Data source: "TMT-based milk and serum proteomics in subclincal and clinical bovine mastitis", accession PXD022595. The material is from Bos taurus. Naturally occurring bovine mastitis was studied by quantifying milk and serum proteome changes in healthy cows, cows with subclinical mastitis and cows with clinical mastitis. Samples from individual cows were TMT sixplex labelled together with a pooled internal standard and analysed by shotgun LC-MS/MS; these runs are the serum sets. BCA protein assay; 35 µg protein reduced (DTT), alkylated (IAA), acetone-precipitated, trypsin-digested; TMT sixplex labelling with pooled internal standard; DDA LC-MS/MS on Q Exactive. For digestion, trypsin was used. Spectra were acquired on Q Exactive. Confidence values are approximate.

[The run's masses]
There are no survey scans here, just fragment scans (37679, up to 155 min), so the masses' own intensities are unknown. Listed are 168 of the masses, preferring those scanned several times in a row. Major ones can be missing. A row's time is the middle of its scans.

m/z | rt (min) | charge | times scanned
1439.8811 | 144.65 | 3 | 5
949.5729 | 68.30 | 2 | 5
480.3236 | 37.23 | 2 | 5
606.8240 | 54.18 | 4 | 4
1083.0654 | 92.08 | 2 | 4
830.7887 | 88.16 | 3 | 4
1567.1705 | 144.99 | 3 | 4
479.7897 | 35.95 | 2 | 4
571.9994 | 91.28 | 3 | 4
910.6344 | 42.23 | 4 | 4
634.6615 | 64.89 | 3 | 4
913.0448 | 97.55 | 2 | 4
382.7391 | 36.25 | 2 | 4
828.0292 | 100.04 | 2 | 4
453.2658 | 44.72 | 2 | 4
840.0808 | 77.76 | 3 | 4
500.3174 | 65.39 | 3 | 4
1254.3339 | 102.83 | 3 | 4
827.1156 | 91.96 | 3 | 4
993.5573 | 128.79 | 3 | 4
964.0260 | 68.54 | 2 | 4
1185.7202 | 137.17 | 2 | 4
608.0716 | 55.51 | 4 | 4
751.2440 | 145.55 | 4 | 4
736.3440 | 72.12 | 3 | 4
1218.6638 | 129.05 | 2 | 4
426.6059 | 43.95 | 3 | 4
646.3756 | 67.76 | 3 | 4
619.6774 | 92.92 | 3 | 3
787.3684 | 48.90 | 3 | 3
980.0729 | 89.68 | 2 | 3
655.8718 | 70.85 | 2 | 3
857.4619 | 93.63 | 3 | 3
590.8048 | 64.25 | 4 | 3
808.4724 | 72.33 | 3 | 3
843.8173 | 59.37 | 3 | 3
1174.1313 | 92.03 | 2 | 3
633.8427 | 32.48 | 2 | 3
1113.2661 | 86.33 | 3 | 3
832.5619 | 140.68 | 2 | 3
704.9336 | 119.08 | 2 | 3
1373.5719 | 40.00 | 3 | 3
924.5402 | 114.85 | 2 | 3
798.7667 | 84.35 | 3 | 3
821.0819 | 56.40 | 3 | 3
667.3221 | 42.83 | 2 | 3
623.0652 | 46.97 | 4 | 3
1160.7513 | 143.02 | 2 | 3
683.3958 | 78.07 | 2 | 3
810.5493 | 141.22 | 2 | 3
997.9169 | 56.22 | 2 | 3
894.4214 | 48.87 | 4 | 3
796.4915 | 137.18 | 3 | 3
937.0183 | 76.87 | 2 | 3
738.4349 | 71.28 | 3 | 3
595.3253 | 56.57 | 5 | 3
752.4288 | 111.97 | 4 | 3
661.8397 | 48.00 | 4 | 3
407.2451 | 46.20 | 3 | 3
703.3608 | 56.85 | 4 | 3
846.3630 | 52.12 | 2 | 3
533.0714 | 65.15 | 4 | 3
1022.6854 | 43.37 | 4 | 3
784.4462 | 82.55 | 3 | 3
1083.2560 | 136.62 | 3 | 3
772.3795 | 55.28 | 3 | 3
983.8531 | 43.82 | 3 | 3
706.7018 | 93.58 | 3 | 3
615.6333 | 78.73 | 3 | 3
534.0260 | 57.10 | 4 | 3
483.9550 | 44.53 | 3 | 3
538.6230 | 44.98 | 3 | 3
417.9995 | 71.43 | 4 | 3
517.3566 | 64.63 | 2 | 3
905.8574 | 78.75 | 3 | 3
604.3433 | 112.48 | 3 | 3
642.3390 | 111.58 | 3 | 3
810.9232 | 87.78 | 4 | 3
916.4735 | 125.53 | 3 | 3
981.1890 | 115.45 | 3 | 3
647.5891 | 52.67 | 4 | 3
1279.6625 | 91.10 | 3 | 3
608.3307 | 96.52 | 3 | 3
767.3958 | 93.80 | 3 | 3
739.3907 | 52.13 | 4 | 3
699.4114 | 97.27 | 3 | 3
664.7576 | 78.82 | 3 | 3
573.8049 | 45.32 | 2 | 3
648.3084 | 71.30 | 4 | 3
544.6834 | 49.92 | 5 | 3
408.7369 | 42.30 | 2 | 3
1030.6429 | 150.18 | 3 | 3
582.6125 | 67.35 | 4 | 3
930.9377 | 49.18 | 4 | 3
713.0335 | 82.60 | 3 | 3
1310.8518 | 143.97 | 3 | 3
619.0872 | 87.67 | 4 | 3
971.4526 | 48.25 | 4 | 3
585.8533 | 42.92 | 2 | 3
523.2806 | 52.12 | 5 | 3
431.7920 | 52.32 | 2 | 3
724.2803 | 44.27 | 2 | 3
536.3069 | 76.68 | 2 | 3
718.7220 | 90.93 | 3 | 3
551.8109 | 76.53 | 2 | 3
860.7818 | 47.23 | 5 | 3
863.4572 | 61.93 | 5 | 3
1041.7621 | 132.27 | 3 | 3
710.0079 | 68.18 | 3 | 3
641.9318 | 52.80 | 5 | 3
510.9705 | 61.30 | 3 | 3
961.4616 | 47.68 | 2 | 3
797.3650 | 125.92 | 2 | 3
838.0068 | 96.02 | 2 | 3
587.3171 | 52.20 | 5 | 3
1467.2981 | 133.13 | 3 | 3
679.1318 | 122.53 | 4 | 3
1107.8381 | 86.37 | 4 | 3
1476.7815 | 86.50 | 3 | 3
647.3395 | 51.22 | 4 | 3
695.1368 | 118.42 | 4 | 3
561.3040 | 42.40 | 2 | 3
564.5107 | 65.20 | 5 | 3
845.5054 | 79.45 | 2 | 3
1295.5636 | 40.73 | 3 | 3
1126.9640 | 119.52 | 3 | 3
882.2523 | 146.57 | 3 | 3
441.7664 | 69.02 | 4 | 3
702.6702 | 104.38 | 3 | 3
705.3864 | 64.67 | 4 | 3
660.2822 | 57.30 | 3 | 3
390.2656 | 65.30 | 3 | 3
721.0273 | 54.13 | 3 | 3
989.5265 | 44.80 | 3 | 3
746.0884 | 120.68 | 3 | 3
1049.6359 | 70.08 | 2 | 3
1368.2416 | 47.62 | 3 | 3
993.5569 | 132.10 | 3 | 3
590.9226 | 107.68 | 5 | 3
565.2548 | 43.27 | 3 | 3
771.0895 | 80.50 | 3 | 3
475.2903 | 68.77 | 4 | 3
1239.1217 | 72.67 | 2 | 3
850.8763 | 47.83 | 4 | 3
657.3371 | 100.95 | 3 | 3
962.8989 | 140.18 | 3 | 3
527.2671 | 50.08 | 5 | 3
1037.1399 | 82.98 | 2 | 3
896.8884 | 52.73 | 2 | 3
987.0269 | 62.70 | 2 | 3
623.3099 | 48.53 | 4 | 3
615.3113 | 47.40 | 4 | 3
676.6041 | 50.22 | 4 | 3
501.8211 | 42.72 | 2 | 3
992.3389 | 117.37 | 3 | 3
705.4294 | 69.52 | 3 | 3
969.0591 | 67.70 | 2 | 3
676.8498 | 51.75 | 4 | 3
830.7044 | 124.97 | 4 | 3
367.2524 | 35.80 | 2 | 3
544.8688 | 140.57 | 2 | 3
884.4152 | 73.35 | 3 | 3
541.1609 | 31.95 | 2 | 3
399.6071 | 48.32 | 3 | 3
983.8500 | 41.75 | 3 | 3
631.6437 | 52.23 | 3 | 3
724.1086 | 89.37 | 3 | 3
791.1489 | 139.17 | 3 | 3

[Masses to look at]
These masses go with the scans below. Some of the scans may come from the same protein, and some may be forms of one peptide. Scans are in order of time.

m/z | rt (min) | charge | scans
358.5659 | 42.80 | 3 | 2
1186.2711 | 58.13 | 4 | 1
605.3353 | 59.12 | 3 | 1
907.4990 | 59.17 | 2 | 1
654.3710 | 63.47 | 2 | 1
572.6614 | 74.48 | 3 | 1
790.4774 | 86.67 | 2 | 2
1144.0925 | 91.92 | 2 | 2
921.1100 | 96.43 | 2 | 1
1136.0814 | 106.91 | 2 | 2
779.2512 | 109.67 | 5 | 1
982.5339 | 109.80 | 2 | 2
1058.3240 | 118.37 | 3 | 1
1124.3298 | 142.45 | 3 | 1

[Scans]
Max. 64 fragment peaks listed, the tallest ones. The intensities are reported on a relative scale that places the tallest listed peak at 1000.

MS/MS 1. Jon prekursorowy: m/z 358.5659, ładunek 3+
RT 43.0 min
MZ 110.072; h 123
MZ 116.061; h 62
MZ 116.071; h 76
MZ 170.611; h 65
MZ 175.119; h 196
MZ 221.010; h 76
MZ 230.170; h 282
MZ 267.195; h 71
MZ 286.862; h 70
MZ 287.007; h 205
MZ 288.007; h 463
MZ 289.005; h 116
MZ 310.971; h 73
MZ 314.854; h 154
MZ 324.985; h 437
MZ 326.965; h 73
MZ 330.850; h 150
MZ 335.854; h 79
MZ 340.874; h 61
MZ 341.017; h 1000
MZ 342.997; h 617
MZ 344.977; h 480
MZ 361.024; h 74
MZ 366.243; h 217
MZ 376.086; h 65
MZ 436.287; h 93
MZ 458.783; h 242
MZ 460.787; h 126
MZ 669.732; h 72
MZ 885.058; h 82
ID: no reliable match

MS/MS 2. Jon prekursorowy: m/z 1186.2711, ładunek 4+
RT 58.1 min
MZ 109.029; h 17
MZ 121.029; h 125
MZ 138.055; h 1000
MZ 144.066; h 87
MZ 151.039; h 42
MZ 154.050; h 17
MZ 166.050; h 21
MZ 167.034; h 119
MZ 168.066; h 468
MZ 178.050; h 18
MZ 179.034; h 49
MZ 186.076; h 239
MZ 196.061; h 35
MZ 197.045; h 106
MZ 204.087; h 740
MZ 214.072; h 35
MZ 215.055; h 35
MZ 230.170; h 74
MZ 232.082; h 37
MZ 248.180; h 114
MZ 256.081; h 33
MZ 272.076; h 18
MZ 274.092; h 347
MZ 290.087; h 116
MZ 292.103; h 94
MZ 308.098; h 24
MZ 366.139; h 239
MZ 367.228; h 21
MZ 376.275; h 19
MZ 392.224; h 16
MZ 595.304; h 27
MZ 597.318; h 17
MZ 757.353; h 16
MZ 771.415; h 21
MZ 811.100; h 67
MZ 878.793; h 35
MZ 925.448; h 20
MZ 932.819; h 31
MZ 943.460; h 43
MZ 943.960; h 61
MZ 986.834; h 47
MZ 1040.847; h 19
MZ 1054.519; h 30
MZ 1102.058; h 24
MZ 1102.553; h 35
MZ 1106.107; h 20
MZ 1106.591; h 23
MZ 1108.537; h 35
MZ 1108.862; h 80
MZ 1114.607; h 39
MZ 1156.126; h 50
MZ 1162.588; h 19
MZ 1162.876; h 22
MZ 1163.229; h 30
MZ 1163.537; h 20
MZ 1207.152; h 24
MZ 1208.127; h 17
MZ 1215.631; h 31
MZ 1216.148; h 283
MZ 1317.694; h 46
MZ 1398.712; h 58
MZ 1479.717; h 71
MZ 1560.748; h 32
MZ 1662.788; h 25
ID: no reliable match

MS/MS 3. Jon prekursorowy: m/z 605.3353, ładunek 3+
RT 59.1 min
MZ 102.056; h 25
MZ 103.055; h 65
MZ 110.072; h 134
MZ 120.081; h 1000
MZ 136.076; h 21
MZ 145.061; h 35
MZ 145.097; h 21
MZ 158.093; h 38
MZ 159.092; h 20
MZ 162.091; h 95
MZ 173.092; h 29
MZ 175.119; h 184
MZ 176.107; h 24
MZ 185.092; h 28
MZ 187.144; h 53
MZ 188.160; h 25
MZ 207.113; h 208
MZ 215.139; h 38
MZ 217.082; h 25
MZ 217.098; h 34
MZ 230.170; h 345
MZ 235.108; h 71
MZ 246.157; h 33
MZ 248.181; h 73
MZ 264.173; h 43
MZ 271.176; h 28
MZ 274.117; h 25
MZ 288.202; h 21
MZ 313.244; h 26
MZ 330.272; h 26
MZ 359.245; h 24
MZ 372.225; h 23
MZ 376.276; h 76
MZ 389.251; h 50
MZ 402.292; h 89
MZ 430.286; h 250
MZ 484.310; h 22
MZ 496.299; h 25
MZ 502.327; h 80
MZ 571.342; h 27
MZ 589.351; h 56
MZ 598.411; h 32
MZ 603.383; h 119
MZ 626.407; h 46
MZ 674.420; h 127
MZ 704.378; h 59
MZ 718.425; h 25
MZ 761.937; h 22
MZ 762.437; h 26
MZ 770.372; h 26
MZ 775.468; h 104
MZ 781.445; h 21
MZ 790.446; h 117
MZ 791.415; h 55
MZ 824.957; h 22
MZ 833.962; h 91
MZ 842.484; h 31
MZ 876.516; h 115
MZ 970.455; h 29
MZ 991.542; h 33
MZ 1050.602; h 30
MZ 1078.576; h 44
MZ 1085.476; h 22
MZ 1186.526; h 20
ID: FSGSK(tmt)SDTTATLTIR [99%]
Assigned peaks:
MZ 102.056; h 25; ann n/a
MZ 103.055; h 65; ann n/a
MZ 110.072; h 134; ann n/a
MZ 120.081; h 1000; ann imm(F)
MZ 136.076; h 21; ann n/a
MZ 145.061; h 35; ann internal SG
MZ 145.097; h 21; ann internal TA-CO
MZ 158.093; h 38; ann y1-NH3+
MZ 159.092; h 20; ann n/a
MZ 162.091; h 95; ann n/a
MZ 173.092; h 29; ann internal TA
MZ 175.119; h 184; ann y1+
MZ 176.107; h 24; ann n/a
MZ 185.092; h 28; ann n/a
MZ 187.144; h 53; ann internal TL-CO
MZ 188.160; h 25; ann n/a
MZ 207.113; h 208; ann a2+
MZ 215.139; h 38; ann internal TL
MZ 217.082; h 25; ann internal DT
MZ 217.098; h 34; ann b2-H2O+
MZ 230.170; h 345; ann cleaved tag
MZ 235.108; h 71; ann b2+
MZ 246.157; h 33; ann n/a
MZ 248.181; h 73; ann n/a
MZ 264.173; h 43; ann n/a
MZ 271.176; h 28; ann y2-NH3+
MZ 274.117; h 25; ann b3-H2O+
MZ 288.202; h 21; ann y2+
MZ 313.244; h 26; ann n/a
MZ 330.272; h 26; ann n/a
MZ 359.245; h 24; ann n/a
MZ 372.225; h 23; ann y3-NH3+
MZ 376.276; h 76; ann n/a
MZ 389.251; h 50; ann y3+
MZ 402.292; h 89; ann n/a
MZ 430.286; h 250; ann n/a
MZ 484.310; h 22; ann n/a
MZ 496.299; h 25; ann n/a
MZ 502.327; h 80; ann n/a
MZ 571.342; h 27; ann n/a
MZ 589.351; h 56; ann internal SGSK(tmt)
MZ 598.411; h 32; ann n/a
MZ 603.383; h 119; ann y5+
MZ 626.407; h 46; ann n/a
MZ 674.420; h 127; ann y6+
MZ 704.378; h 59; ann n/a
MZ 718.425; h 25; ann y11++
MZ 761.937; h 22; ann y12++
MZ 762.437; h 26; ann y12++ iso1
MZ 770.372; h 26; ann n/a
MZ 775.468; h 104; ann y7+
MZ 781.445; h 21; ann y13-H2O++
MZ 790.446; h 117; ann y13++
MZ 791.415; h 55; ann n/a
MZ 824.957; h 22; ann y14-H2O++
MZ 833.962; h 91; ann y14++
MZ 842.484; h 31; ann n/a
MZ 876.516; h 115; ann y8+
MZ 970.455; h 29; ann n/a
MZ 991.542; h 33; ann y9+
MZ 1050.602; h 30; ann n/a
MZ 1078.576; h 44; ann y10+
MZ 1085.476; h 22; ann n/a
MZ 1186.526; h 20; ann n/a

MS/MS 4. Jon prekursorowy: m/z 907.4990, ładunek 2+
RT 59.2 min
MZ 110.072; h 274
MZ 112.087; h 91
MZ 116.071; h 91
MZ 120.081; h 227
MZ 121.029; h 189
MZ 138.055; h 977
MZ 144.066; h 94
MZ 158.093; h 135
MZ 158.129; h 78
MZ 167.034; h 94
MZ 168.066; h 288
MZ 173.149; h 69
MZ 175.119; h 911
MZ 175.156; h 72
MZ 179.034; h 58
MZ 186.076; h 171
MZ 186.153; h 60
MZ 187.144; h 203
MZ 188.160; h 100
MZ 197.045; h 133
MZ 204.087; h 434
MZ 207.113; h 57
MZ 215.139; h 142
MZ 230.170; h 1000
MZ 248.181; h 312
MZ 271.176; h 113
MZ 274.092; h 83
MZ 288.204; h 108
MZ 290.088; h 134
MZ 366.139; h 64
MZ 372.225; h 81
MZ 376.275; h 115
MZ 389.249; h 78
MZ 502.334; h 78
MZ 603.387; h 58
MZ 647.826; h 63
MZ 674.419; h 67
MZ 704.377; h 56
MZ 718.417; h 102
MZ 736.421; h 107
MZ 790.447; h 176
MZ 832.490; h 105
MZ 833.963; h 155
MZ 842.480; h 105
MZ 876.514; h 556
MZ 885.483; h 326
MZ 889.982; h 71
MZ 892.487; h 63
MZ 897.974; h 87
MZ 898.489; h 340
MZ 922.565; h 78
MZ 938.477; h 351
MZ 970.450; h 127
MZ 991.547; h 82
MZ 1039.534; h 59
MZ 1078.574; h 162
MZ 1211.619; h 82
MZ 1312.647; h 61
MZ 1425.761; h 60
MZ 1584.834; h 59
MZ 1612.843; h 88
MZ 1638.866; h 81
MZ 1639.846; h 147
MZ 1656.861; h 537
The same neutral mass as scan 3, in a different charge state and at about the same time. Shared peaks include scan 3's y5+, y6+, y8+, y9+, y10+, y11++, y13++ and y14++.
ID: FSGSK(tmt)SDTTATLTIR [99%]
Assigned peaks:
MZ 110.072; h 274; ann n/a
MZ 112.087; h 91; ann imm(R-NH3)
MZ 116.071; h 91; ann n/a
MZ 120.081; h 227; ann imm(F)
MZ 121.029; h 189; ann n/a
MZ 138.055; h 977; ann n/a
MZ 144.066; h 94; ann n/a
MZ 158.093; h 135; ann y1-NH3+
MZ 158.129; h 78; ann n/a
MZ 167.034; h 94; ann n/a
MZ 168.066; h 288; ann n/a
MZ 173.149; h 69; ann n/a
MZ 175.119; h 911; ann y1+
MZ 175.156; h 72; ann n/a
MZ 179.034; h 58; ann n/a
MZ 186.076; h 171; ann n/a
MZ 186.153; h 60; ann n/a
MZ 187.144; h 203; ann n/a
MZ 188.160; h 100; ann n/a
MZ 197.045; h 133; ann n/a
MZ 204.087; h 434; ann n/a
MZ 207.113; h 57; ann a2+
MZ 215.139; h 142; ann n/a
MZ 230.170; h 1000; ann cleaved tag
MZ 248.181; h 312; ann n/a
MZ 271.176; h 113; ann y2-NH3+
MZ 274.092; h 83; ann n/a
MZ 288.204; h 108; ann y2+
MZ 290.088; h 134; ann n/a
MZ 366.139; h 64; ann n/a
MZ 372.225; h 81; ann y3-NH3+
MZ 376.275; h 115; ann n/a
MZ 389.249; h 78; ann y3+
MZ 502.334; h 78; ann y4+
MZ 603.387; h 58; ann y5+
MZ 647.826; h 63; ann b11-H2O++
MZ 674.419; h 67; ann y6+
MZ 704.377; h 56; ann b12-H2O++
MZ 718.417; h 102; ann y11++
MZ 736.421; h 107; ann b5+
MZ 790.447; h 176; ann y13++
MZ 832.490; h 105; ann n/a
MZ 833.963; h 155; ann y14++
MZ 842.480; h 105; ann n/a
MZ 876.514; h 556; ann y8+
MZ 885.483; h 326; ann n/a
MZ 889.982; h 71; ann n/a
MZ 892.487; h 63; ann n/a
MZ 897.974; h 87; ann n/a
MZ 898.489; h 340; ann precursor-H2O++
MZ 922.565; h 78; ann n/a
MZ 938.477; h 351; ann b7+
MZ 970.450; h 127; ann n/a
MZ 991.547; h 82; ann y9+
MZ 1039.534; h 59; ann b8+
MZ 1078.574; h 162; ann y10+
MZ 1211.619; h 82; ann b10+
MZ 1312.647; h 61; ann b11+
MZ 1425.761; h 60; ann b12+
MZ 1584.834; h 59; ann n/a
MZ 1612.843; h 88; ann n/a
MZ 1638.866; h 81; ann n/a
MZ 1639.846; h 147; ann b14+
MZ 1656.861; h 537; ann n/a

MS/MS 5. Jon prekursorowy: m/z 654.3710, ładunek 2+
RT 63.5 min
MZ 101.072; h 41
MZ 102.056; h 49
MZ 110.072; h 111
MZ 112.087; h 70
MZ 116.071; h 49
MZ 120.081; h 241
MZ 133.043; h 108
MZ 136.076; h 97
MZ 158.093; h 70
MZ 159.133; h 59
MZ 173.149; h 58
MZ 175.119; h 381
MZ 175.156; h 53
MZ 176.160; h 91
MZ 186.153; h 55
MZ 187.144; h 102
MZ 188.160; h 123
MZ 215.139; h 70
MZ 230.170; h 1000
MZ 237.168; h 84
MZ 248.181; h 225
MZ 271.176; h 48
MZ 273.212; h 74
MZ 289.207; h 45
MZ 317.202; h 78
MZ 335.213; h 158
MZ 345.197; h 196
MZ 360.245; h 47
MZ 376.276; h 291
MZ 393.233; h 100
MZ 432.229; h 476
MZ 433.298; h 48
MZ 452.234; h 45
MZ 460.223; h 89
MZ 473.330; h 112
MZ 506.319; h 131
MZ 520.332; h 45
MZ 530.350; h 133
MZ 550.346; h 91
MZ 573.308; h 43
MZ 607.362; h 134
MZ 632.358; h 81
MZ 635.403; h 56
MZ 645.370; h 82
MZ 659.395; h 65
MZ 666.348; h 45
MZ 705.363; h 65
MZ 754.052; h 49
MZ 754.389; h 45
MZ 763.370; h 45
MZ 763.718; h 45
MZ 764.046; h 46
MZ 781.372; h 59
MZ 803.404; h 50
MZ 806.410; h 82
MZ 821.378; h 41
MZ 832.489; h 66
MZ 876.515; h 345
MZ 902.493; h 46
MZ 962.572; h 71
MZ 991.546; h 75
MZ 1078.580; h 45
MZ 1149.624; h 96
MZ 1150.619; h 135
Relative to scan 4, this peptide measures about 506.26 Da lighter. Shared peaks include that scan's y1+, y8+ and y9+. Moved by the same mass: that scan's b7+ to 432.23 (b2+ here), b10+ to 705.36 (b5+ here), b11+ to 806.41 (b6+ here).
ID: (tmt)-SDTTATLTIR [99%]
Assigned peaks:
MZ 101.072; h 41; ann n/a
MZ 102.056; h 49; ann n/a
MZ 110.072; h 111; ann n/a
MZ 112.087; h 70; ann imm(R-NH3)
MZ 116.071; h 49; ann n/a
MZ 120.081; h 241; ann n/a
MZ 133.043; h 108; ann n/a
MZ 136.076; h 97; ann n/a
MZ 158.093; h 70; ann y1-NH3+
MZ 159.133; h 59; ann n/a
MZ 173.149; h 58; ann n/a
MZ 175.119; h 381; ann y1+
MZ 175.156; h 53; ann n/a
MZ 176.160; h 91; ann n/a
MZ 186.153; h 55; ann n/a
MZ 187.144; h 102; ann n/a
MZ 188.160; h 123; ann n/a
MZ 215.139; h 70; ann n/a
MZ 230.170; h 1000; ann cleaved tag
MZ 237.168; h 84; ann n/a
MZ 248.181; h 225; ann n/a
MZ 271.176; h 48; ann y2-NH3+
MZ 273.212; h 74; ann n/a
MZ 289.207; h 45; ann a1+
MZ 317.202; h 78; ann b1+
MZ 335.213; h 158; ann n/a
MZ 345.197; h 196; ann n/a
MZ 360.245; h 47; ann n/a
MZ 376.276; h 291; ann n/a
MZ 393.233; h 100; ann n/a
MZ 432.229; h 476; ann b2+
MZ 433.298; h 48; ann n/a
MZ 452.234; h 45; ann n/a
MZ 460.223; h 89; ann n/a
MZ 473.330; h 112; ann n/a
MZ 506.319; h 131; ann n/a
MZ 520.332; h 45; ann n/a
MZ 530.350; h 133; ann n/a
MZ 550.346; h 91; ann n/a
MZ 573.308; h 43; ann n/a
MZ 607.362; h 134; ann n/a
MZ 632.358; h 81; ann n/a
MZ 635.403; h 56; ann n/a
MZ 645.370; h 82; ann precursor-H2O++
MZ 659.395; h 65; ann n/a
MZ 666.348; h 45; ann n/a
MZ 705.363; h 65; ann b5+
MZ 754.052; h 49; ann n/a
MZ 754.389; h 45; ann n/a
MZ 763.370; h 45; ann n/a
MZ 763.718; h 45; ann n/a
MZ 764.046; h 46; ann n/a
MZ 781.372; h 59; ann n/a
MZ 803.404; h 50; ann n/a
MZ 806.410; h 82; ann b6+
MZ 821.378; h 41; ann n/a
MZ 832.489; h 66; ann n/a
MZ 876.515; h 345; ann y8+
MZ 902.493; h 46; ann n/a
MZ 962.572; h 71; ann n/a
MZ 991.546; h 75; ann y9+
MZ 1078.580; h 45; ann n/a
MZ 1149.624; h 96; ann n/a
MZ 1150.619; h 135; ann n/a

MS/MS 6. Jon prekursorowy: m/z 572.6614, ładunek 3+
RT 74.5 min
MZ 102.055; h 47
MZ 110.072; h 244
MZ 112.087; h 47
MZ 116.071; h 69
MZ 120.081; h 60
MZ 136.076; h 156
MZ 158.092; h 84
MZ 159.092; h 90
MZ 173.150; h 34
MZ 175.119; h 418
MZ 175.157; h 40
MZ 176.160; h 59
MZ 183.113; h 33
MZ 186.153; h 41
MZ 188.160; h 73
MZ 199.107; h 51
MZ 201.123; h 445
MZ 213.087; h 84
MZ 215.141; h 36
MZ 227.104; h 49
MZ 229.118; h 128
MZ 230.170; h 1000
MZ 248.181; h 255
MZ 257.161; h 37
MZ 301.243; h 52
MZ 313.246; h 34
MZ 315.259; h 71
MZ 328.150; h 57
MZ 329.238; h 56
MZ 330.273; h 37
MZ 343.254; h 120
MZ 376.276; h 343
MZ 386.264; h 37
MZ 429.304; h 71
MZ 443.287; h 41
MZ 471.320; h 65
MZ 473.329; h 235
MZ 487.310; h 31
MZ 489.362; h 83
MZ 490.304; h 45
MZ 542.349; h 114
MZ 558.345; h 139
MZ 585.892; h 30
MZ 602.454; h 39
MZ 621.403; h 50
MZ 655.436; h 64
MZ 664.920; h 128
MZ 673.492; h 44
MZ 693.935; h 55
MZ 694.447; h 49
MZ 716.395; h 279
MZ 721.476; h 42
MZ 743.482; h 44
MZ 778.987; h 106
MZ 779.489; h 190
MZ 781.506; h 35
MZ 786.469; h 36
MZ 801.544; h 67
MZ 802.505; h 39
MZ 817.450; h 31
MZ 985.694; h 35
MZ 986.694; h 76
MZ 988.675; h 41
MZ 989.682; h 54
ID: DLEAK(tmt)LTPETLTR [98%]
Assigned peaks:
MZ 102.055; h 47; ann imm(E)
MZ 110.072; h 244; ann n/a
MZ 112.087; h 47; ann imm(R-NH3)
MZ 116.071; h 69; ann n/a
MZ 120.081; h 60; ann n/a
MZ 136.076; h 156; ann n/a
MZ 158.092; h 84; ann y1-NH3+
MZ 159.092; h 90; ann n/a
MZ 173.150; h 34; ann n/a
MZ 175.119; h 418; ann y1+
MZ 175.157; h 40; ann n/a
MZ 176.160; h 59; ann n/a
MZ 183.113; h 33; ann n/a
MZ 186.153; h 41; ann n/a
MZ 188.160; h 73; ann n/a
MZ 199.107; h 51; ann n/a
MZ 201.123; h 445; ann a2+
MZ 213.087; h 84; ann n/a
MZ 215.141; h 36; ann n/a
MZ 227.104; h 49; ann n/a
MZ 229.118; h 128; ann b2+
MZ 230.170; h 1000; ann cleaved tag
MZ 248.181; h 255; ann n/a
MZ 257.161; h 37; ann n/a
MZ 301.243; h 52; ann n/a
MZ 313.246; h 34; ann n/a
MZ 315.259; h 71; ann n/a
MZ 328.150; h 57; ann internal TPE
MZ 329.238; h 56; ann n/a
MZ 330.273; h 37; ann n/a
MZ 343.254; h 120; ann n/a
MZ 376.276; h 343; ann n/a
MZ 386.264; h 37; ann n/a
MZ 429.304; h 71; ann n/a
MZ 443.287; h 41; ann n/a
MZ 471.320; h 65; ann n/a
MZ 473.329; h 235; ann n/a
MZ 487.310; h 31; ann n/a
MZ 489.362; h 83; ann n/a
MZ 490.304; h 45; ann y4+
MZ 542.349; h 114; ann n/a
MZ 558.345; h 139; ann internal EAK(tmt)
MZ 585.892; h 30; ann n/a
MZ 602.454; h 39; ann n/a
MZ 621.403; h 50; ann n/a
MZ 655.436; h 64; ann n/a
MZ 664.920; h 128; ann n/a
MZ 673.492; h 44; ann n/a
MZ 693.935; h 55; ann n/a
MZ 694.447; h 49; ann n/a
MZ 716.395; h 279; ann y6+
MZ 721.476; h 42; ann n/a
MZ 743.482; h 44; ann n/a
MZ 778.987; h 106; ann n/a
MZ 779.489; h 190; ann n/a
MZ 781.506; h 35; ann n/a
MZ 786.469; h 36; ann b5+
MZ 801.544; h 67; ann n/a
MZ 802.505; h 39; ann n/a
MZ 817.450; h 31; ann y7+
MZ 985.694; h 35; ann n/a
MZ 986.694; h 76; ann n/a
MZ 988.675; h 41; ann n/a
MZ 989.682; h 54; ann n/a

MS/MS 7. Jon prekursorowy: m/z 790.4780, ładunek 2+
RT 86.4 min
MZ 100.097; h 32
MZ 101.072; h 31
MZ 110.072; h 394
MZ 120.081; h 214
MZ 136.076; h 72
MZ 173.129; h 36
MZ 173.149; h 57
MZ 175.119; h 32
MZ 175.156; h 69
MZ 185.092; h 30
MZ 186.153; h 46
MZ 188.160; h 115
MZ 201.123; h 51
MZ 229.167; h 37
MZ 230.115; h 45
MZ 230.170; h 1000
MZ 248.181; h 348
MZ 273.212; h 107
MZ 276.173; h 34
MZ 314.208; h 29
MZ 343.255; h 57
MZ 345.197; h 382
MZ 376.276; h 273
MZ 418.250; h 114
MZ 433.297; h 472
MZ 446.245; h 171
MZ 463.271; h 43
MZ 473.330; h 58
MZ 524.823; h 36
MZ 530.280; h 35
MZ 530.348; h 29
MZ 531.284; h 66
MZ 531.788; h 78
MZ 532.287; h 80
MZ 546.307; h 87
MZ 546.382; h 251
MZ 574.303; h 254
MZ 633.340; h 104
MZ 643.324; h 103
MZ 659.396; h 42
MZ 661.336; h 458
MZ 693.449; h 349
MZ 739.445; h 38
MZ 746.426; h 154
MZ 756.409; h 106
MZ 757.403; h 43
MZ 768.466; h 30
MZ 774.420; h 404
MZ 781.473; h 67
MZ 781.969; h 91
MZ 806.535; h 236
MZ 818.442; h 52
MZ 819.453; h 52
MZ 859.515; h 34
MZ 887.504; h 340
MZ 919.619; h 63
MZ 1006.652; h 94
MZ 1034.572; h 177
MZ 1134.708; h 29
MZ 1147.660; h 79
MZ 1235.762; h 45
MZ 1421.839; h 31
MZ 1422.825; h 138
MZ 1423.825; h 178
ID: (tmt)-DTQSIIFLGK(tmt) [99%]
Assigned peaks:
MZ 100.097; h 32; ann n/a
MZ 101.072; h 31; ann imm(Q)
MZ 110.072; h 394; ann n/a
MZ 120.081; h 214; ann imm(F)
MZ 136.076; h 72; ann n/a
MZ 173.129; h 36; ann internal SI-CO
MZ 173.149; h 57; ann n/a
MZ 175.119; h 32; ann n/a
MZ 175.156; h 69; ann n/a
MZ 185.092; h 30; ann n/a
MZ 186.153; h 46; ann n/a
MZ 188.160; h 115; ann n/a
MZ 201.123; h 51; ann internal SI
MZ 229.167; h 37; ann n/a
MZ 230.115; h 45; ann internal TQ
MZ 230.170; h 1000; ann cleaved tag
MZ 248.181; h 348; ann n/a
MZ 273.212; h 107; ann n/a
MZ 276.173; h 34; ann n/a
MZ 314.208; h 29; ann internal SII
MZ 343.255; h 57; ann n/a
MZ 345.197; h 382; ann b1+
MZ 376.276; h 273; ann y1+
MZ 418.250; h 114; ann a2+
MZ 433.297; h 472; ann y2+
MZ 446.245; h 171; ann b2+
MZ 463.271; h 43; ann n/a
MZ 473.330; h 58; ann n/a
MZ 524.823; h 36; ann n/a
MZ 530.280; h 35; ann n/a
MZ 530.348; h 29; ann n/a
MZ 531.284; h 66; ann n/a
MZ 531.788; h 78; ann n/a
MZ 532.287; h 80; ann n/a
MZ 546.307; h 87; ann a3+
MZ 546.382; h 251; ann y3+
MZ 574.303; h 254; ann b3+
MZ 633.340; h 104; ann a4+
MZ 643.324; h 103; ann b4-H2O+
MZ 659.396; h 42; ann n/a
MZ 661.336; h 458; ann b4+
MZ 693.449; h 349; ann y4+
MZ 739.445; h 38; ann n/a
MZ 746.426; h 154; ann a5+
MZ 756.409; h 106; ann b5-H2O+
MZ 757.403; h 43; ann n/a
MZ 768.466; h 30; ann n/a
MZ 774.420; h 404; ann b5+
MZ 781.473; h 67; ann precursor-H2O++
MZ 781.969; h 91; ann precursor-NH3++
MZ 806.535; h 236; ann y5+
MZ 818.442; h 52; ann n/a
MZ 819.453; h 52; ann n/a
MZ 859.515; h 34; ann a6+
MZ 887.504; h 340; ann b6+
MZ 919.619; h 63; ann y6+
MZ 1006.652; h 94; ann y7+
MZ 1034.572; h 177; ann b7+
MZ 1134.708; h 29; ann y8+
MZ 1147.660; h 79; ann b8+
MZ 1235.762; h 45; ann y9+
MZ 1421.839; h 31; ann n/a
MZ 1422.825; h 138; ann n/a
MZ 1423.825; h 178; ann n/a

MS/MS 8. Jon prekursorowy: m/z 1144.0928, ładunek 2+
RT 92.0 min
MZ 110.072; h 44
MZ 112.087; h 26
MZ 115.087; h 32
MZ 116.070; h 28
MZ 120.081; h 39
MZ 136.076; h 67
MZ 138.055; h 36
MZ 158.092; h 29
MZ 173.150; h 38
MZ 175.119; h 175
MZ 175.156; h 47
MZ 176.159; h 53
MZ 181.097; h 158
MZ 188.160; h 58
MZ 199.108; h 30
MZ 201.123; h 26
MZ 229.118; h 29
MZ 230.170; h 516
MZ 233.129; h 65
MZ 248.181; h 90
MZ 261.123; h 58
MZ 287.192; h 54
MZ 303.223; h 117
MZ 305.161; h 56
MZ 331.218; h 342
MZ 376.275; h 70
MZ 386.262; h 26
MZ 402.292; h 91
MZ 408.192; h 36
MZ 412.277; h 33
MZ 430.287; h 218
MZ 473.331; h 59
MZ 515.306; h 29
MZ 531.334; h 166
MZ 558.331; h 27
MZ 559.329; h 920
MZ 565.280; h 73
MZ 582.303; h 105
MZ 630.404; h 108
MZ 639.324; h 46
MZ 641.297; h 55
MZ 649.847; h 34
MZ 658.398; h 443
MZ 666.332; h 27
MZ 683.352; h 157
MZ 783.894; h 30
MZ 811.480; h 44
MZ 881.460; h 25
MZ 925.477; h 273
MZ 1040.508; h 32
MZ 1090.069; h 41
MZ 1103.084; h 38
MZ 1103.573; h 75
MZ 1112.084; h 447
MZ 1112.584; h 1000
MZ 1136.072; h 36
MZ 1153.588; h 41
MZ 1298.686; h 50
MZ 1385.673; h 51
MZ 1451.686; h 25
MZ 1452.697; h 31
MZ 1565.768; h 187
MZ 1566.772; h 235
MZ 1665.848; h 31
ID: (tmt)-TVEVPM(ox)MTLDLETPYFR [85%]
Assigned peaks:
MZ 110.072; h 44; ann n/a
MZ 112.087; h 26; ann imm(R-NH3)
MZ 115.087; h 32; ann n/a
MZ 116.070; h 28; ann n/a
MZ 120.081; h 39; ann imm(F)
MZ 136.076; h 67; ann imm(Y)
MZ 138.055; h 36; ann n/a
MZ 158.092; h 29; ann y1-NH3+
MZ 173.150; h 38; ann n/a
MZ 175.119; h 175; ann y1+
MZ 175.156; h 47; ann n/a
MZ 176.159; h 53; ann n/a
MZ 181.097; h 158; ann internal TP-H2O
MZ 188.160; h 58; ann n/a
MZ 199.108; h 30; ann internal TP
MZ 201.123; h 26; ann internal VE-CO
MZ 229.118; h 29; ann internal VE
MZ 230.170; h 516; ann cleaved tag
MZ 233.129; h 65; ann internal PY-CO
MZ 248.181; h 90; ann n/a
MZ 261.123; h 58; ann internal PY
MZ 287.192; h 54; ann n/a
MZ 303.223; h 117; ann a1+
MZ 305.161; h 56; ann y2-NH3+
MZ 331.218; h 342; ann b1+
MZ 376.275; h 70; ann n/a
MZ 386.262; h 26; ann n/a
MZ 402.292; h 91; ann a2+
MZ 408.192; h 36; ann internal PYF
MZ 412.277; h 33; ann b2-H2O+
MZ 430.287; h 218; ann b2+
MZ 473.331; h 59; ann n/a
MZ 515.306; h 29; ann n/a
MZ 531.334; h 166; ann a3+
MZ 558.331; h 27; ann n/a
MZ 559.329; h 920; ann b3+
MZ 565.280; h 73; ann y4-NH3+
MZ 582.303; h 105; ann y4+
MZ 630.404; h 108; ann a4+
MZ 639.324; h 46; ann n/a
MZ 641.297; h 55; ann n/a
MZ 649.847; h 34; ann n/a
MZ 658.398; h 443; ann b4+
MZ 666.332; h 27; ann y5-NH3+
MZ 683.352; h 157; ann y5+
MZ 783.894; h 30; ann n/a
MZ 811.480; h 44; ann n/a
MZ 881.460; h 25; ann n/a
MZ 925.477; h 273; ann y7+
MZ 1040.508; h 32; ann y8+
MZ 1090.069; h 41; ann n/a
MZ 1103.084; h 38; ann n/a
MZ 1103.573; h 75; ann n/a
MZ 1112.084; h 447; ann precursor-CH4SO++
MZ 1112.584; h 1000; ann precursor-CH4SO++ iso1
MZ 1136.072; h 36; ann n/a
MZ 1153.588; h 41; ann y9+
MZ 1298.686; h 50; ann b10-CH4SO+
MZ 1385.673; h 51; ann y11+
MZ 1451.686; h 25; ann n/a
MZ 1452.697; h 31; ann n/a
MZ 1565.768; h 187; ann y13-CH4SO+
MZ 1566.772; h 235; ann y13-CH4SO+ iso1
MZ 1665.848; h 31; ann n/a

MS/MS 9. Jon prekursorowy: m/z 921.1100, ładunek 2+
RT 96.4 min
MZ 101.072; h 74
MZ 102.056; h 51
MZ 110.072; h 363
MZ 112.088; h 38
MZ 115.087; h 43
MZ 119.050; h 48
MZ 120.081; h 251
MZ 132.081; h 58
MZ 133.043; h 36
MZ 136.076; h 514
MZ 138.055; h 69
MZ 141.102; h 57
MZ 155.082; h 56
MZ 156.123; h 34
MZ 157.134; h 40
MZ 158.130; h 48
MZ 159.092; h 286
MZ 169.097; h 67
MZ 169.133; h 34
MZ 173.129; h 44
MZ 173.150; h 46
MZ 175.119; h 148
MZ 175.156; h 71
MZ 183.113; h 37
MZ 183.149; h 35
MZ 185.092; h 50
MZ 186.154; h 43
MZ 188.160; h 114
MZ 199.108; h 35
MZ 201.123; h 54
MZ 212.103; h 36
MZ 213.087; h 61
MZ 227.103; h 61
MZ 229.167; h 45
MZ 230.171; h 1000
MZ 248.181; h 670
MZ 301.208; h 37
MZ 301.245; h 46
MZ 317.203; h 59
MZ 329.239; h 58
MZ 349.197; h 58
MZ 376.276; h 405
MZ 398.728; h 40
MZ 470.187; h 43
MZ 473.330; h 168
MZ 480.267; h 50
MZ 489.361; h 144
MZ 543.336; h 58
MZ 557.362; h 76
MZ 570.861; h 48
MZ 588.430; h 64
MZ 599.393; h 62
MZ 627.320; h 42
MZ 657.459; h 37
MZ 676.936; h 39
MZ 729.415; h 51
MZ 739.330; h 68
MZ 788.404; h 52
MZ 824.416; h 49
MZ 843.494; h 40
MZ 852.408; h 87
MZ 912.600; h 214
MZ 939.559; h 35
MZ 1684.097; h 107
ID: (tmt)-VNRPFLIAIVLK(tmt) [99%]
Assigned peaks:
MZ 101.072; h 74; ann n/a
MZ 102.056; h 51; ann n/a
MZ 110.072; h 363; ann n/a
MZ 112.088; h 38; ann imm(R-NH3)
MZ 115.087; h 43; ann n/a
MZ 119.050; h 48; ann n/a
MZ 120.081; h 251; ann imm(F)
MZ 132.081; h 58; ann n/a
MZ 133.043; h 36; ann n/a
MZ 136.076; h 514; ann n/a
MZ 138.055; h 69; ann n/a
MZ 141.102; h 57; ann n/a
MZ 155.082; h 56; ann n/a
MZ 156.123; h 34; ann n/a
MZ 157.134; h 40; ann n/a
MZ 158.130; h 48; ann n/a
MZ 159.092; h 286; ann n/a
MZ 169.097; h 67; ann n/a
MZ 169.133; h 34; ann n/a
MZ 173.129; h 44; ann n/a
MZ 173.150; h 46; ann n/a
MZ 175.119; h 148; ann n/a
MZ 175.156; h 71; ann n/a
MZ 183.113; h 37; ann n/a
MZ 183.149; h 35; ann n/a
MZ 185.092; h 50; ann n/a
MZ 186.154; h 43; ann n/a
MZ 188.160; h 114; ann n/a
MZ 199.108; h 35; ann n/a
MZ 201.123; h 54; ann n/a
MZ 212.103; h 36; ann n/a
MZ 213.087; h 61; ann n/a
MZ 227.103; h 61; ann n/a
MZ 229.167; h 45; ann n/a
MZ 230.171; h 1000; ann cleaved tag
MZ 248.181; h 670; ann n/a
MZ 301.208; h 37; ann n/a
MZ 301.245; h 46; ann a1+
MZ 317.203; h 59; ann n/a
MZ 329.239; h 58; ann b1+
MZ 349.197; h 58; ann n/a
MZ 376.276; h 405; ann y1+
MZ 398.728; h 40; ann n/a
MZ 470.187; h 43; ann n/a
MZ 473.330; h 168; ann n/a
MZ 480.267; h 50; ann n/a
MZ 489.361; h 144; ann y2+
MZ 543.336; h 58; ann n/a
MZ 557.362; h 76; ann n/a
MZ 570.861; h 48; ann b8++
MZ 588.430; h 64; ann y3+
MZ 599.393; h 62; ann n/a
MZ 627.320; h 42; ann n/a
MZ 657.459; h 37; ann n/a
MZ 676.936; h 39; ann b10++
MZ 729.415; h 51; ann n/a
MZ 739.330; h 68; ann n/a
MZ 788.404; h 52; ann n/a
MZ 824.416; h 49; ann n/a
MZ 843.494; h 40; ann n/a
MZ 852.408; h 87; ann n/a
MZ 912.600; h 214; ann precursor-NH3++
MZ 939.559; h 35; ann b6-NH3+
MZ 1684.097; h 107; ann n/a

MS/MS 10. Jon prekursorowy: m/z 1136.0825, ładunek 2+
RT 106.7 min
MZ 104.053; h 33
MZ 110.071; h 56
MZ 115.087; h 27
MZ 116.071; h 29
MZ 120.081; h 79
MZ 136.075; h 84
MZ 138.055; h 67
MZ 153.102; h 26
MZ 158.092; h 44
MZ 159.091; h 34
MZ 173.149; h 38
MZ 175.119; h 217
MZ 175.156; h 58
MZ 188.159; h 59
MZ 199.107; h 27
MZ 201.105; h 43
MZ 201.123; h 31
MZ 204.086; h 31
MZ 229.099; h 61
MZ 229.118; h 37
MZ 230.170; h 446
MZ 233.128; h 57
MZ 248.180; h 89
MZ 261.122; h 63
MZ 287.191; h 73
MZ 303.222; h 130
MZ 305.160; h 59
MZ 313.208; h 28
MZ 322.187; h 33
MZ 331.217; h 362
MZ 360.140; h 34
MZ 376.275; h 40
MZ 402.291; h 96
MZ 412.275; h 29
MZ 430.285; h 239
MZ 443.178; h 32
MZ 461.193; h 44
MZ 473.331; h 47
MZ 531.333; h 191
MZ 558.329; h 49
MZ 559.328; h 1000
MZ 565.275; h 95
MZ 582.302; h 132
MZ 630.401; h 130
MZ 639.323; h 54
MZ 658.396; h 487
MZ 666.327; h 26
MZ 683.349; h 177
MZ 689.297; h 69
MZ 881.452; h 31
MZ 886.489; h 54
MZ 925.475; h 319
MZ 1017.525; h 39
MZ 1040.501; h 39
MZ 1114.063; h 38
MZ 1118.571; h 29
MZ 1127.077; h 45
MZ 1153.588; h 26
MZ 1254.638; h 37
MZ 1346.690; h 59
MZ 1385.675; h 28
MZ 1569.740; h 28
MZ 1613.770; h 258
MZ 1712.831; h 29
Relative to scan 8, this peptide measures about 16.02 Da lighter. The peaks in common include that scan's b4+, y1+, y4+, y5+, y7+, y8+, y9+ and y11+.
ID: (tmt)-TVEVPMMTLDLETPYFR [99%]
Assigned peaks:
MZ 104.053; h 33; ann imm(M)
MZ 110.071; h 56; ann n/a
MZ 115.087; h 27; ann n/a
MZ 116.071; h 29; ann n/a
MZ 120.081; h 79; ann imm(F)
MZ 136.075; h 84; ann imm(Y)
MZ 138.055; h 67; ann n/a
MZ 153.102; h 26; ann n/a
MZ 158.092; h 44; ann y1-NH3+
MZ 159.091; h 34; ann n/a
MZ 173.149; h 38; ann n/a
MZ 175.119; h 217; ann y1+
MZ 175.156; h 58; ann n/a
MZ 188.159; h 59; ann n/a
MZ 199.107; h 27; ann internal TP
MZ 201.105; h 43; ann internal PM-CO
MZ 201.123; h 31; ann internal VE-CO
MZ 204.086; h 31; ann n/a
MZ 229.099; h 61; ann internal PM
MZ 229.118; h 37; ann internal VE
MZ 230.170; h 446; ann cleaved tag
MZ 233.128; h 57; ann internal PY-CO
MZ 248.180; h 89; ann n/a
MZ 261.122; h 63; ann internal PY
MZ 287.191; h 73; ann n/a
MZ 303.222; h 130; ann a1+
MZ 305.160; h 59; ann y2-NH3+
MZ 313.208; h 28; ann n/a
MZ 322.187; h 33; ann y2+
MZ 331.217; h 362; ann b1+
MZ 360.140; h 34; ann internal PMM
MZ 376.275; h 40; ann n/a
MZ 402.291; h 96; ann a2+
MZ 412.275; h 29; ann b2-H2O+
MZ 430.285; h 239; ann b2+
MZ 443.178; h 32; ann n/a
MZ 461.193; h 44; ann n/a
MZ 473.331; h 47; ann n/a
MZ 531.333; h 191; ann a3+
MZ 558.329; h 49; ann n/a
MZ 559.328; h 1000; ann b3+
MZ 565.275; h 95; ann y4-NH3+
MZ 582.302; h 132; ann y4+
MZ 630.401; h 130; ann a4+
MZ 639.323; h 54; ann n/a
MZ 658.396; h 487; ann b4+
MZ 666.327; h 26; ann y5-NH3+
MZ 683.349; h 177; ann y5+
MZ 689.297; h 69; ann internal PMMTLD
MZ 881.452; h 31; ann n/a
MZ 886.489; h 54; ann b6+
MZ 925.475; h 319; ann y7+
MZ 1017.525; h 39; ann b7+
MZ 1040.501; h 39; ann y8+
MZ 1114.063; h 38; ann n/a
MZ 1118.571; h 29; ann b8+
MZ 1127.077; h 45; ann precursor-H2O++
MZ 1153.588; h 26; ann y9+
MZ 1254.638; h 37; ann y10+
MZ 1346.690; h 59; ann b10+
MZ 1385.675; h 28; ann y11+
MZ 1569.740; h 28; ann n/a
MZ 1613.770; h 258; ann y13+
MZ 1712.831; h 29; ann y14+

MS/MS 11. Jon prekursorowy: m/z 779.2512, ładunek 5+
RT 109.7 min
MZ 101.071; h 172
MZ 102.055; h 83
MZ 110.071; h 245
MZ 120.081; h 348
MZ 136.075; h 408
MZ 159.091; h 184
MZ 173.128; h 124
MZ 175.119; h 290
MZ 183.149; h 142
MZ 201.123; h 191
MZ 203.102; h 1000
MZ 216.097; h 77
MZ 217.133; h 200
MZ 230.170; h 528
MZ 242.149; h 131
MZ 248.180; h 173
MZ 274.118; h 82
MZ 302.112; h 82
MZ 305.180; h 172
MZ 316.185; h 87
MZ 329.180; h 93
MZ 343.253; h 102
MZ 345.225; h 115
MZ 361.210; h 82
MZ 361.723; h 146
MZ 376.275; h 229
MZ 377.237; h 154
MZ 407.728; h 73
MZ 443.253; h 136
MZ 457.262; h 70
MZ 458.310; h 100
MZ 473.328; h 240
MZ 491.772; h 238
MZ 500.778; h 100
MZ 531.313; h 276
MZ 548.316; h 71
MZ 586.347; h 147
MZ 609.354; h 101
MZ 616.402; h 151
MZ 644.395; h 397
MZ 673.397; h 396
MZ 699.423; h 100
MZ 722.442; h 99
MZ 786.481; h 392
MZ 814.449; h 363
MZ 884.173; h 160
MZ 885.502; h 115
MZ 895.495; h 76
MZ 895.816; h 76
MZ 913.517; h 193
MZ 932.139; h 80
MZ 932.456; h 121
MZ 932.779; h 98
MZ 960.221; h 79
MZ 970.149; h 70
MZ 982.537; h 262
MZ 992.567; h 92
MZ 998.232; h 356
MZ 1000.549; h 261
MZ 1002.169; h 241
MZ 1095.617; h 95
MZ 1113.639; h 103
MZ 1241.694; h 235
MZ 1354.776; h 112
ID: (tmt)-IHELYLPK(tmt)FSIK(tmt)SN(deam)YELNDILSQLGIR [40%] / (tmt)-IHELYLPK(tmt)FSIK(tmt)SNYELNDILSQLGIR picked at isotope +1 [35%] / (tmt)-IHELYLPK(tmt)FSIK(tmt)SNYELN(deam)DILSQLGIR [15%]
The 1 Da shift has two readings: isotope or deamidation.
Assigned peaks (top candidate):
MZ 101.071; h 172; ann imm(Q)
MZ 102.055; h 83; ann imm(E)
MZ 110.071; h 245; ann imm(H)
MZ 120.081; h 348; ann imm(F)
MZ 136.075; h 408; ann imm(Y)
MZ 159.091; h 184; ann n/a
MZ 173.128; h 124; ann n/a
MZ 175.119; h 290; ann y1+
MZ 183.149; h 142; ann n/a
MZ 201.123; h 191; ann n/a
MZ 203.102; h 1000; ann n/a
MZ 216.097; h 77; ann n/a
MZ 217.133; h 200; ann n/a
MZ 230.170; h 528; ann cleaved tag
MZ 242.149; h 131; ann n/a
MZ 248.180; h 173; ann n/a
MZ 274.118; h 82; ann n/a
MZ 302.112; h 82; ann n/a
MZ 305.180; h 172; ann b3++
MZ 316.185; h 87; ann n/a
MZ 329.180; h 93; ann internal LSQ
MZ 343.253; h 102; ann b1+
MZ 345.225; h 115; ann y3+
MZ 361.210; h 82; ann n/a
MZ 361.723; h 146; ann b4++
MZ 376.275; h 229; ann n/a
MZ 377.237; h 154; ann n/a
MZ 407.728; h 73; ann n/a
MZ 443.253; h 136; ann b5++
MZ 457.262; h 70; ann n/a
MZ 458.310; h 100; ann y4+
MZ 473.328; h 240; ann n/a
MZ 491.772; h 238; ann n/a
MZ 500.778; h 100; ann n/a
MZ 531.313; h 276; ann n/a
MZ 548.316; h 71; ann n/a
MZ 586.347; h 147; ann n/a
MZ 609.354; h 101; ann b3+
MZ 616.402; h 151; ann n/a
MZ 644.395; h 397; ann n/a
MZ 673.397; h 396; ann y6+
MZ 699.423; h 100; ann n/a
MZ 722.442; h 99; ann b4+
MZ 786.481; h 392; ann y7+
MZ 814.449; h 363; ann n/a
MZ 884.173; h 160; ann n/a
MZ 885.502; h 115; ann b5+
MZ 895.495; h 76; ann n/a
MZ 895.816; h 76; ann n/a
MZ 913.517; h 193; ann n/a
MZ 932.139; h 80; ann n/a
MZ 932.456; h 121; ann n/a
MZ 932.779; h 98; ann n/a
MZ 960.221; h 79; ann b18+++
MZ 970.149; h 70; ann n/a
MZ 982.537; h 262; ann n/a
MZ 992.567; h 92; ann n/a
MZ 998.232; h 356; ann n/a
MZ 1000.549; h 261; ann n/a
MZ 1002.169; h 241; ann n/a
MZ 1095.617; h 95; ann n/a
MZ 1113.639; h 103; ann n/a
MZ 1241.694; h 235; ann n/a
MZ 1354.776; h 112; ann n/a

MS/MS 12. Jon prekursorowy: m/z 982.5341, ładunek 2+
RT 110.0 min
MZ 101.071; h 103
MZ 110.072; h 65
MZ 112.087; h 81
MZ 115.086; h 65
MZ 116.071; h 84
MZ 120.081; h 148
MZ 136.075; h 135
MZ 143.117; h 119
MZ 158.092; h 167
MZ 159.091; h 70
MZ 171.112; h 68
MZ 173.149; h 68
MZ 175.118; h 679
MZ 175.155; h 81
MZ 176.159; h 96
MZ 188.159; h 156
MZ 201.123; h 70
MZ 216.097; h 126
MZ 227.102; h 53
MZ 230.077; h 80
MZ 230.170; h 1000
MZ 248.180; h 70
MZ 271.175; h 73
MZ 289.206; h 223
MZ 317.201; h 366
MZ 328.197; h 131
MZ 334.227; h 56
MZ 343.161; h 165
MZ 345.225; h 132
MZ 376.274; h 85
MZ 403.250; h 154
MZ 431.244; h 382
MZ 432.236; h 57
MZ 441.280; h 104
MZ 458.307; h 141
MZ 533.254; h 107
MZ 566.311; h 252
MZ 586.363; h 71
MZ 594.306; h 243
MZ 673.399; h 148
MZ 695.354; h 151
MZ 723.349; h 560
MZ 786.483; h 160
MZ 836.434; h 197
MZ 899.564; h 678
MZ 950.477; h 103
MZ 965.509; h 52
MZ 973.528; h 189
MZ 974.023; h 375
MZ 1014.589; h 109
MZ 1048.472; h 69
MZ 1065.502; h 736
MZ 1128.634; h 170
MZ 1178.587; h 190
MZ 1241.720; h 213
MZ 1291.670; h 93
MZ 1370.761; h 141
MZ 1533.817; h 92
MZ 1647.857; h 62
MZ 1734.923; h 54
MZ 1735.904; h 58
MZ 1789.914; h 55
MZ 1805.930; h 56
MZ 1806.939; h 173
ID: (tmt)-SNYELNDILSQLGIR [99%]
Assigned peaks:
MZ 101.071; h 103; ann imm(Q)
MZ 110.072; h 65; ann n/a
MZ 112.087; h 81; ann imm(R-NH3)
MZ 115.086; h 65; ann n/a
MZ 116.071; h 84; ann n/a
MZ 120.081; h 148; ann n/a
MZ 136.075; h 135; ann imm(Y)
MZ 143.117; h 119; ann internal LG-CO
MZ 158.092; h 167; ann y1-NH3+
MZ 159.091; h 70; ann n/a
MZ 171.112; h 68; ann internal LG
MZ 173.149; h 68; ann n/a
MZ 175.118; h 679; ann y1+
MZ 175.155; h 81; ann n/a
MZ 176.159; h 96; ann n/a
MZ 188.159; h 156; ann n/a
MZ 201.123; h 70; ann internal LS
MZ 216.097; h 126; ann internal SQ
MZ 227.102; h 53; ann n/a
MZ 230.077; h 80; ann internal ND
MZ 230.170; h 1000; ann cleaved tag
MZ 248.180; h 70; ann n/a
MZ 271.175; h 73; ann y2-NH3+
MZ 289.206; h 223; ann a1+
MZ 317.201; h 366; ann b1+
MZ 328.197; h 131; ann y3-NH3+
MZ 334.227; h 56; ann n/a
MZ 343.161; h 165; ann internal LND
MZ 345.225; h 132; ann y3+
MZ 376.274; h 85; ann n/a
MZ 403.250; h 154; ann a2+
MZ 431.244; h 382; ann b2+
MZ 432.236; h 57; ann n/a
MZ 441.280; h 104; ann y4-NH3+
MZ 458.307; h 141; ann y4+
MZ 533.254; h 107; ann n/a
MZ 566.311; h 252; ann a3+
MZ 586.363; h 71; ann y5+
MZ 594.306; h 243; ann b3+
MZ 673.399; h 148; ann y6+
MZ 695.354; h 151; ann a4+
MZ 723.349; h 560; ann b4+
MZ 786.483; h 160; ann y7+
MZ 836.434; h 197; ann b5+
MZ 899.564; h 678; ann y8+
MZ 950.477; h 103; ann b6+
MZ 965.509; h 52; ann n/a
MZ 973.528; h 189; ann precursor-H2O++
MZ 974.023; h 375; ann precursor-NH3++
MZ 1014.589; h 109; ann y9+
MZ 1048.472; h 69; ann b7-NH3+
MZ 1065.502; h 736; ann b7+
MZ 1128.634; h 170; ann y10+
MZ 1178.587; h 190; ann b8+
MZ 1241.720; h 213; ann y11+
MZ 1291.670; h 93; ann b9+
MZ 1370.761; h 141; ann y12+
MZ 1533.817; h 92; ann y13+
MZ 1647.857; h 62; ann y14+
MZ 1734.923; h 54; ann n/a
MZ 1735.904; h 58; ann n/a
MZ 1789.914; h 55; ann n/a
MZ 1805.930; h 56; ann n/a
MZ 1806.939; h 173; ann n/a

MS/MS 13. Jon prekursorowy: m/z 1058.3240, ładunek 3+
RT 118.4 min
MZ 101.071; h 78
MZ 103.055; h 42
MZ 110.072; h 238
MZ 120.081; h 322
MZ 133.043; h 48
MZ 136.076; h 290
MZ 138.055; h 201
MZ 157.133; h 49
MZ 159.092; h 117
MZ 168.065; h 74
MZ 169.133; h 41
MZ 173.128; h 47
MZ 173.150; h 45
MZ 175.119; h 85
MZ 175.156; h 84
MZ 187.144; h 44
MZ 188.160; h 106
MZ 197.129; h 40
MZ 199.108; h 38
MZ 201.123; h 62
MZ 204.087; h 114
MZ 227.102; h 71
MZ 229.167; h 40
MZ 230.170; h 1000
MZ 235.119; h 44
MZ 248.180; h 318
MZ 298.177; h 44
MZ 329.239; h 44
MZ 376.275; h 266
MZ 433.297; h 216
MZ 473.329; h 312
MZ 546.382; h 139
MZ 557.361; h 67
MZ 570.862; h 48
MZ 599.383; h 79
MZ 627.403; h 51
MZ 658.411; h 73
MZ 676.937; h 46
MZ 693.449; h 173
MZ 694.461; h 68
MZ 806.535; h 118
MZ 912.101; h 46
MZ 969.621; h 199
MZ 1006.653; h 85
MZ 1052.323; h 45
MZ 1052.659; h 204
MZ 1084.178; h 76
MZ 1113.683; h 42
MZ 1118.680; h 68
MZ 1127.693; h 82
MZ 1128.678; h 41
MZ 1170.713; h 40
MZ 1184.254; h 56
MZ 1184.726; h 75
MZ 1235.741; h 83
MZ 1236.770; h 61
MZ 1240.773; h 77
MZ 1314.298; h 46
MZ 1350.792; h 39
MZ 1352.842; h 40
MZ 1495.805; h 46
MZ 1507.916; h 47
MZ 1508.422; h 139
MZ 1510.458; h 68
Compared with scan 9, this peptide measures about 1331.74 Da heavier. Shared peaks include that scan's b1+, b8++, b10++ and y1+.
ID: (tmt)-VNRPFLIAIVLK(tmt)DTQSIIFLGK(tmt) [90%]
Assigned peaks:
MZ 101.071; h 78; ann imm(Q)
MZ 103.055; h 42; ann n/a
MZ 110.072; h 238; ann n/a
MZ 120.081; h 322; ann imm(F)
MZ 133.043; h 48; ann n/a
MZ 136.076; h 290; ann n/a
MZ 138.055; h 201; ann n/a
MZ 157.133; h 49; ann n/a
MZ 159.092; h 117; ann n/a
MZ 168.065; h 74; ann n/a
MZ 169.133; h 41; ann n/a
MZ 173.128; h 47; ann n/a
MZ 173.150; h 45; ann n/a
MZ 175.119; h 85; ann n/a
MZ 175.156; h 84; ann n/a
MZ 187.144; h 44; ann n/a
MZ 188.160; h 106; ann n/a
MZ 197.129; h 40; ann n/a
MZ 199.108; h 38; ann n/a
MZ 201.123; h 62; ann n/a
MZ 204.087; h 114; ann n/a
MZ 227.102; h 71; ann n/a
MZ 229.167; h 40; ann n/a
MZ 230.170; h 1000; ann cleaved tag
MZ 235.119; h 44; ann n/a
MZ 248.180; h 318; ann n/a
MZ 298.177; h 44; ann n/a
MZ 329.239; h 44; ann b1+
MZ 376.275; h 266; ann y1+
MZ 433.297; h 216; ann y2+
MZ 473.329; h 312; ann n/a
MZ 546.382; h 139; ann y3+
MZ 557.361; h 67; ann n/a
MZ 570.862; h 48; ann b8++
MZ 599.383; h 79; ann b3+
MZ 627.403; h 51; ann b9++
MZ 658.411; h 73; ann n/a
MZ 676.937; h 46; ann b10++
MZ 693.449; h 173; ann y4+
MZ 694.461; h 68; ann n/a
MZ 806.535; h 118; ann y5+
MZ 912.101; h 46; ann b12++
MZ 969.621; h 199; ann b13++
MZ 1006.653; h 85; ann y7+
MZ 1052.323; h 45; ann precursor-H2O+++
MZ 1052.659; h 204; ann y15++
MZ 1084.178; h 76; ann b15++
MZ 1113.683; h 42; ann n/a
MZ 1118.680; h 68; ann b16-H2O++
MZ 1127.693; h 82; ann b16++
MZ 1128.678; h 41; ann n/a
MZ 1170.713; h 40; ann n/a
MZ 1184.254; h 56; ann n/a
MZ 1184.726; h 75; ann n/a
MZ 1235.741; h 83; ann y9+
MZ 1236.770; h 61; ann b9-NH3+
MZ 1240.773; h 77; ann b18++
MZ 1314.298; h 46; ann b19++
MZ 1350.792; h 39; ann y10+
MZ 1352.842; h 40; ann b10+
MZ 1495.805; h 46; ann n/a
MZ 1507.916; h 47; ann n/a
MZ 1508.422; h 139; ann n/a
MZ 1510.458; h 68; ann n/a

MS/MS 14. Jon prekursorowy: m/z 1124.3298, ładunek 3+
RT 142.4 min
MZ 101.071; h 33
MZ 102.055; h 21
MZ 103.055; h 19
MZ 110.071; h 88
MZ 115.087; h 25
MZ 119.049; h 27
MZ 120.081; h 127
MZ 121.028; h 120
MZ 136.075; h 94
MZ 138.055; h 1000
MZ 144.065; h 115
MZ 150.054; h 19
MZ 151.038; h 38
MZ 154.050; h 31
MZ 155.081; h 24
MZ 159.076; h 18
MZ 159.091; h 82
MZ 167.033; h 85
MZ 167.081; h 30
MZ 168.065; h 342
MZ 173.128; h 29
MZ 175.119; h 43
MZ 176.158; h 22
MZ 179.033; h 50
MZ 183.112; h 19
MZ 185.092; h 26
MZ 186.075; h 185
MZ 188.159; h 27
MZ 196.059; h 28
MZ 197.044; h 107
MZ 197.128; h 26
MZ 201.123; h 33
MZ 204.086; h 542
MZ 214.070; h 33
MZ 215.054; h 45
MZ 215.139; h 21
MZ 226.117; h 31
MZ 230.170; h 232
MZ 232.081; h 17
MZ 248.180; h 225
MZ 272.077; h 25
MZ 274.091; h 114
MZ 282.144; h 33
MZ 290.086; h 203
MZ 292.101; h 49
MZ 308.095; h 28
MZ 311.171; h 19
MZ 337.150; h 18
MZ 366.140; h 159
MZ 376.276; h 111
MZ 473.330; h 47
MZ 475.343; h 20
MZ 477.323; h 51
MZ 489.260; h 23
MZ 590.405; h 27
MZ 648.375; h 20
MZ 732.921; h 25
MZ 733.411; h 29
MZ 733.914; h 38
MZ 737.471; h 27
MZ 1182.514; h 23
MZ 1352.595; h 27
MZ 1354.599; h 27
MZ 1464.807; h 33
ID: no peptide assigned

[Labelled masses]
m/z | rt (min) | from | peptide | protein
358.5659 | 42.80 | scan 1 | not assigned | -
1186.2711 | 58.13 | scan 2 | not assigned | -
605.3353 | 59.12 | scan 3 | FSGSK(tmt)SDTTATLTIR | Ig-like domain-containing protein (A0ABI0P7L9)
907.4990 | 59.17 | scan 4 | FSGSK(tmt)SDTTATLTIR | Ig-like domain-containing protein (A0ABI0P7L9)
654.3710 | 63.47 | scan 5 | (tmt)-SDTTATLTIR | Ig-like domain-containing protein (A0ABI0P7L9)
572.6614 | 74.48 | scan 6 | DLEAK(tmt)LTPETLTR | SERPINA3-1 (or a close relative)
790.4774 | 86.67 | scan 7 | (tmt)-DTQSIIFLGK(tmt) | SERPINA3-1 (or a close relative)
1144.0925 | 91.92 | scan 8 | (tmt)-TVEVPM(ox)MTLDLETPYFR | SERPINA3-1 (or a close relative)
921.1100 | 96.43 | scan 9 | (tmt)-VNRPFLIAIVLK(tmt) | SERPINA3-1
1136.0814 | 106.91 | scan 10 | (tmt)-TVEVPMMTLDLETPYFR | SERPINA3-1 (or a close relative)
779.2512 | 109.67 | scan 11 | (tmt)-IHELYLPK(tmt)FSIK(tmt)SN(deam)YELNDILSQLGIR (uncertain) | SERPINA3-1 (or a close relative)
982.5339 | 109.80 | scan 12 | (tmt)-SNYELNDILSQLGIR | SERPINA3-1 (or a close relative)
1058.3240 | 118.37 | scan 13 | (tmt)-VNRPFLIAIVLK(tmt)DTQSIIFLGK(tmt) | SERPINA3-1
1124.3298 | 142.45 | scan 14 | not assigned | -

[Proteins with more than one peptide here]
- Scans 3, 4 and 5: 2 peptides of Ig-like domain-containing protein (A0ABI0P7L9). These scans cover residues 61-75 of its 108 residues.
- Scans 6, 7, 8, 9, 10, 11, 12 and 13: 7 peptides of Serpin A3-1 (SERPINA3-1, Q9TTE1). These scans cover residues 232-248, 279-291, 301-327 and 383-404 of its 411 residues. 5 of the peptides could also come from a close relative.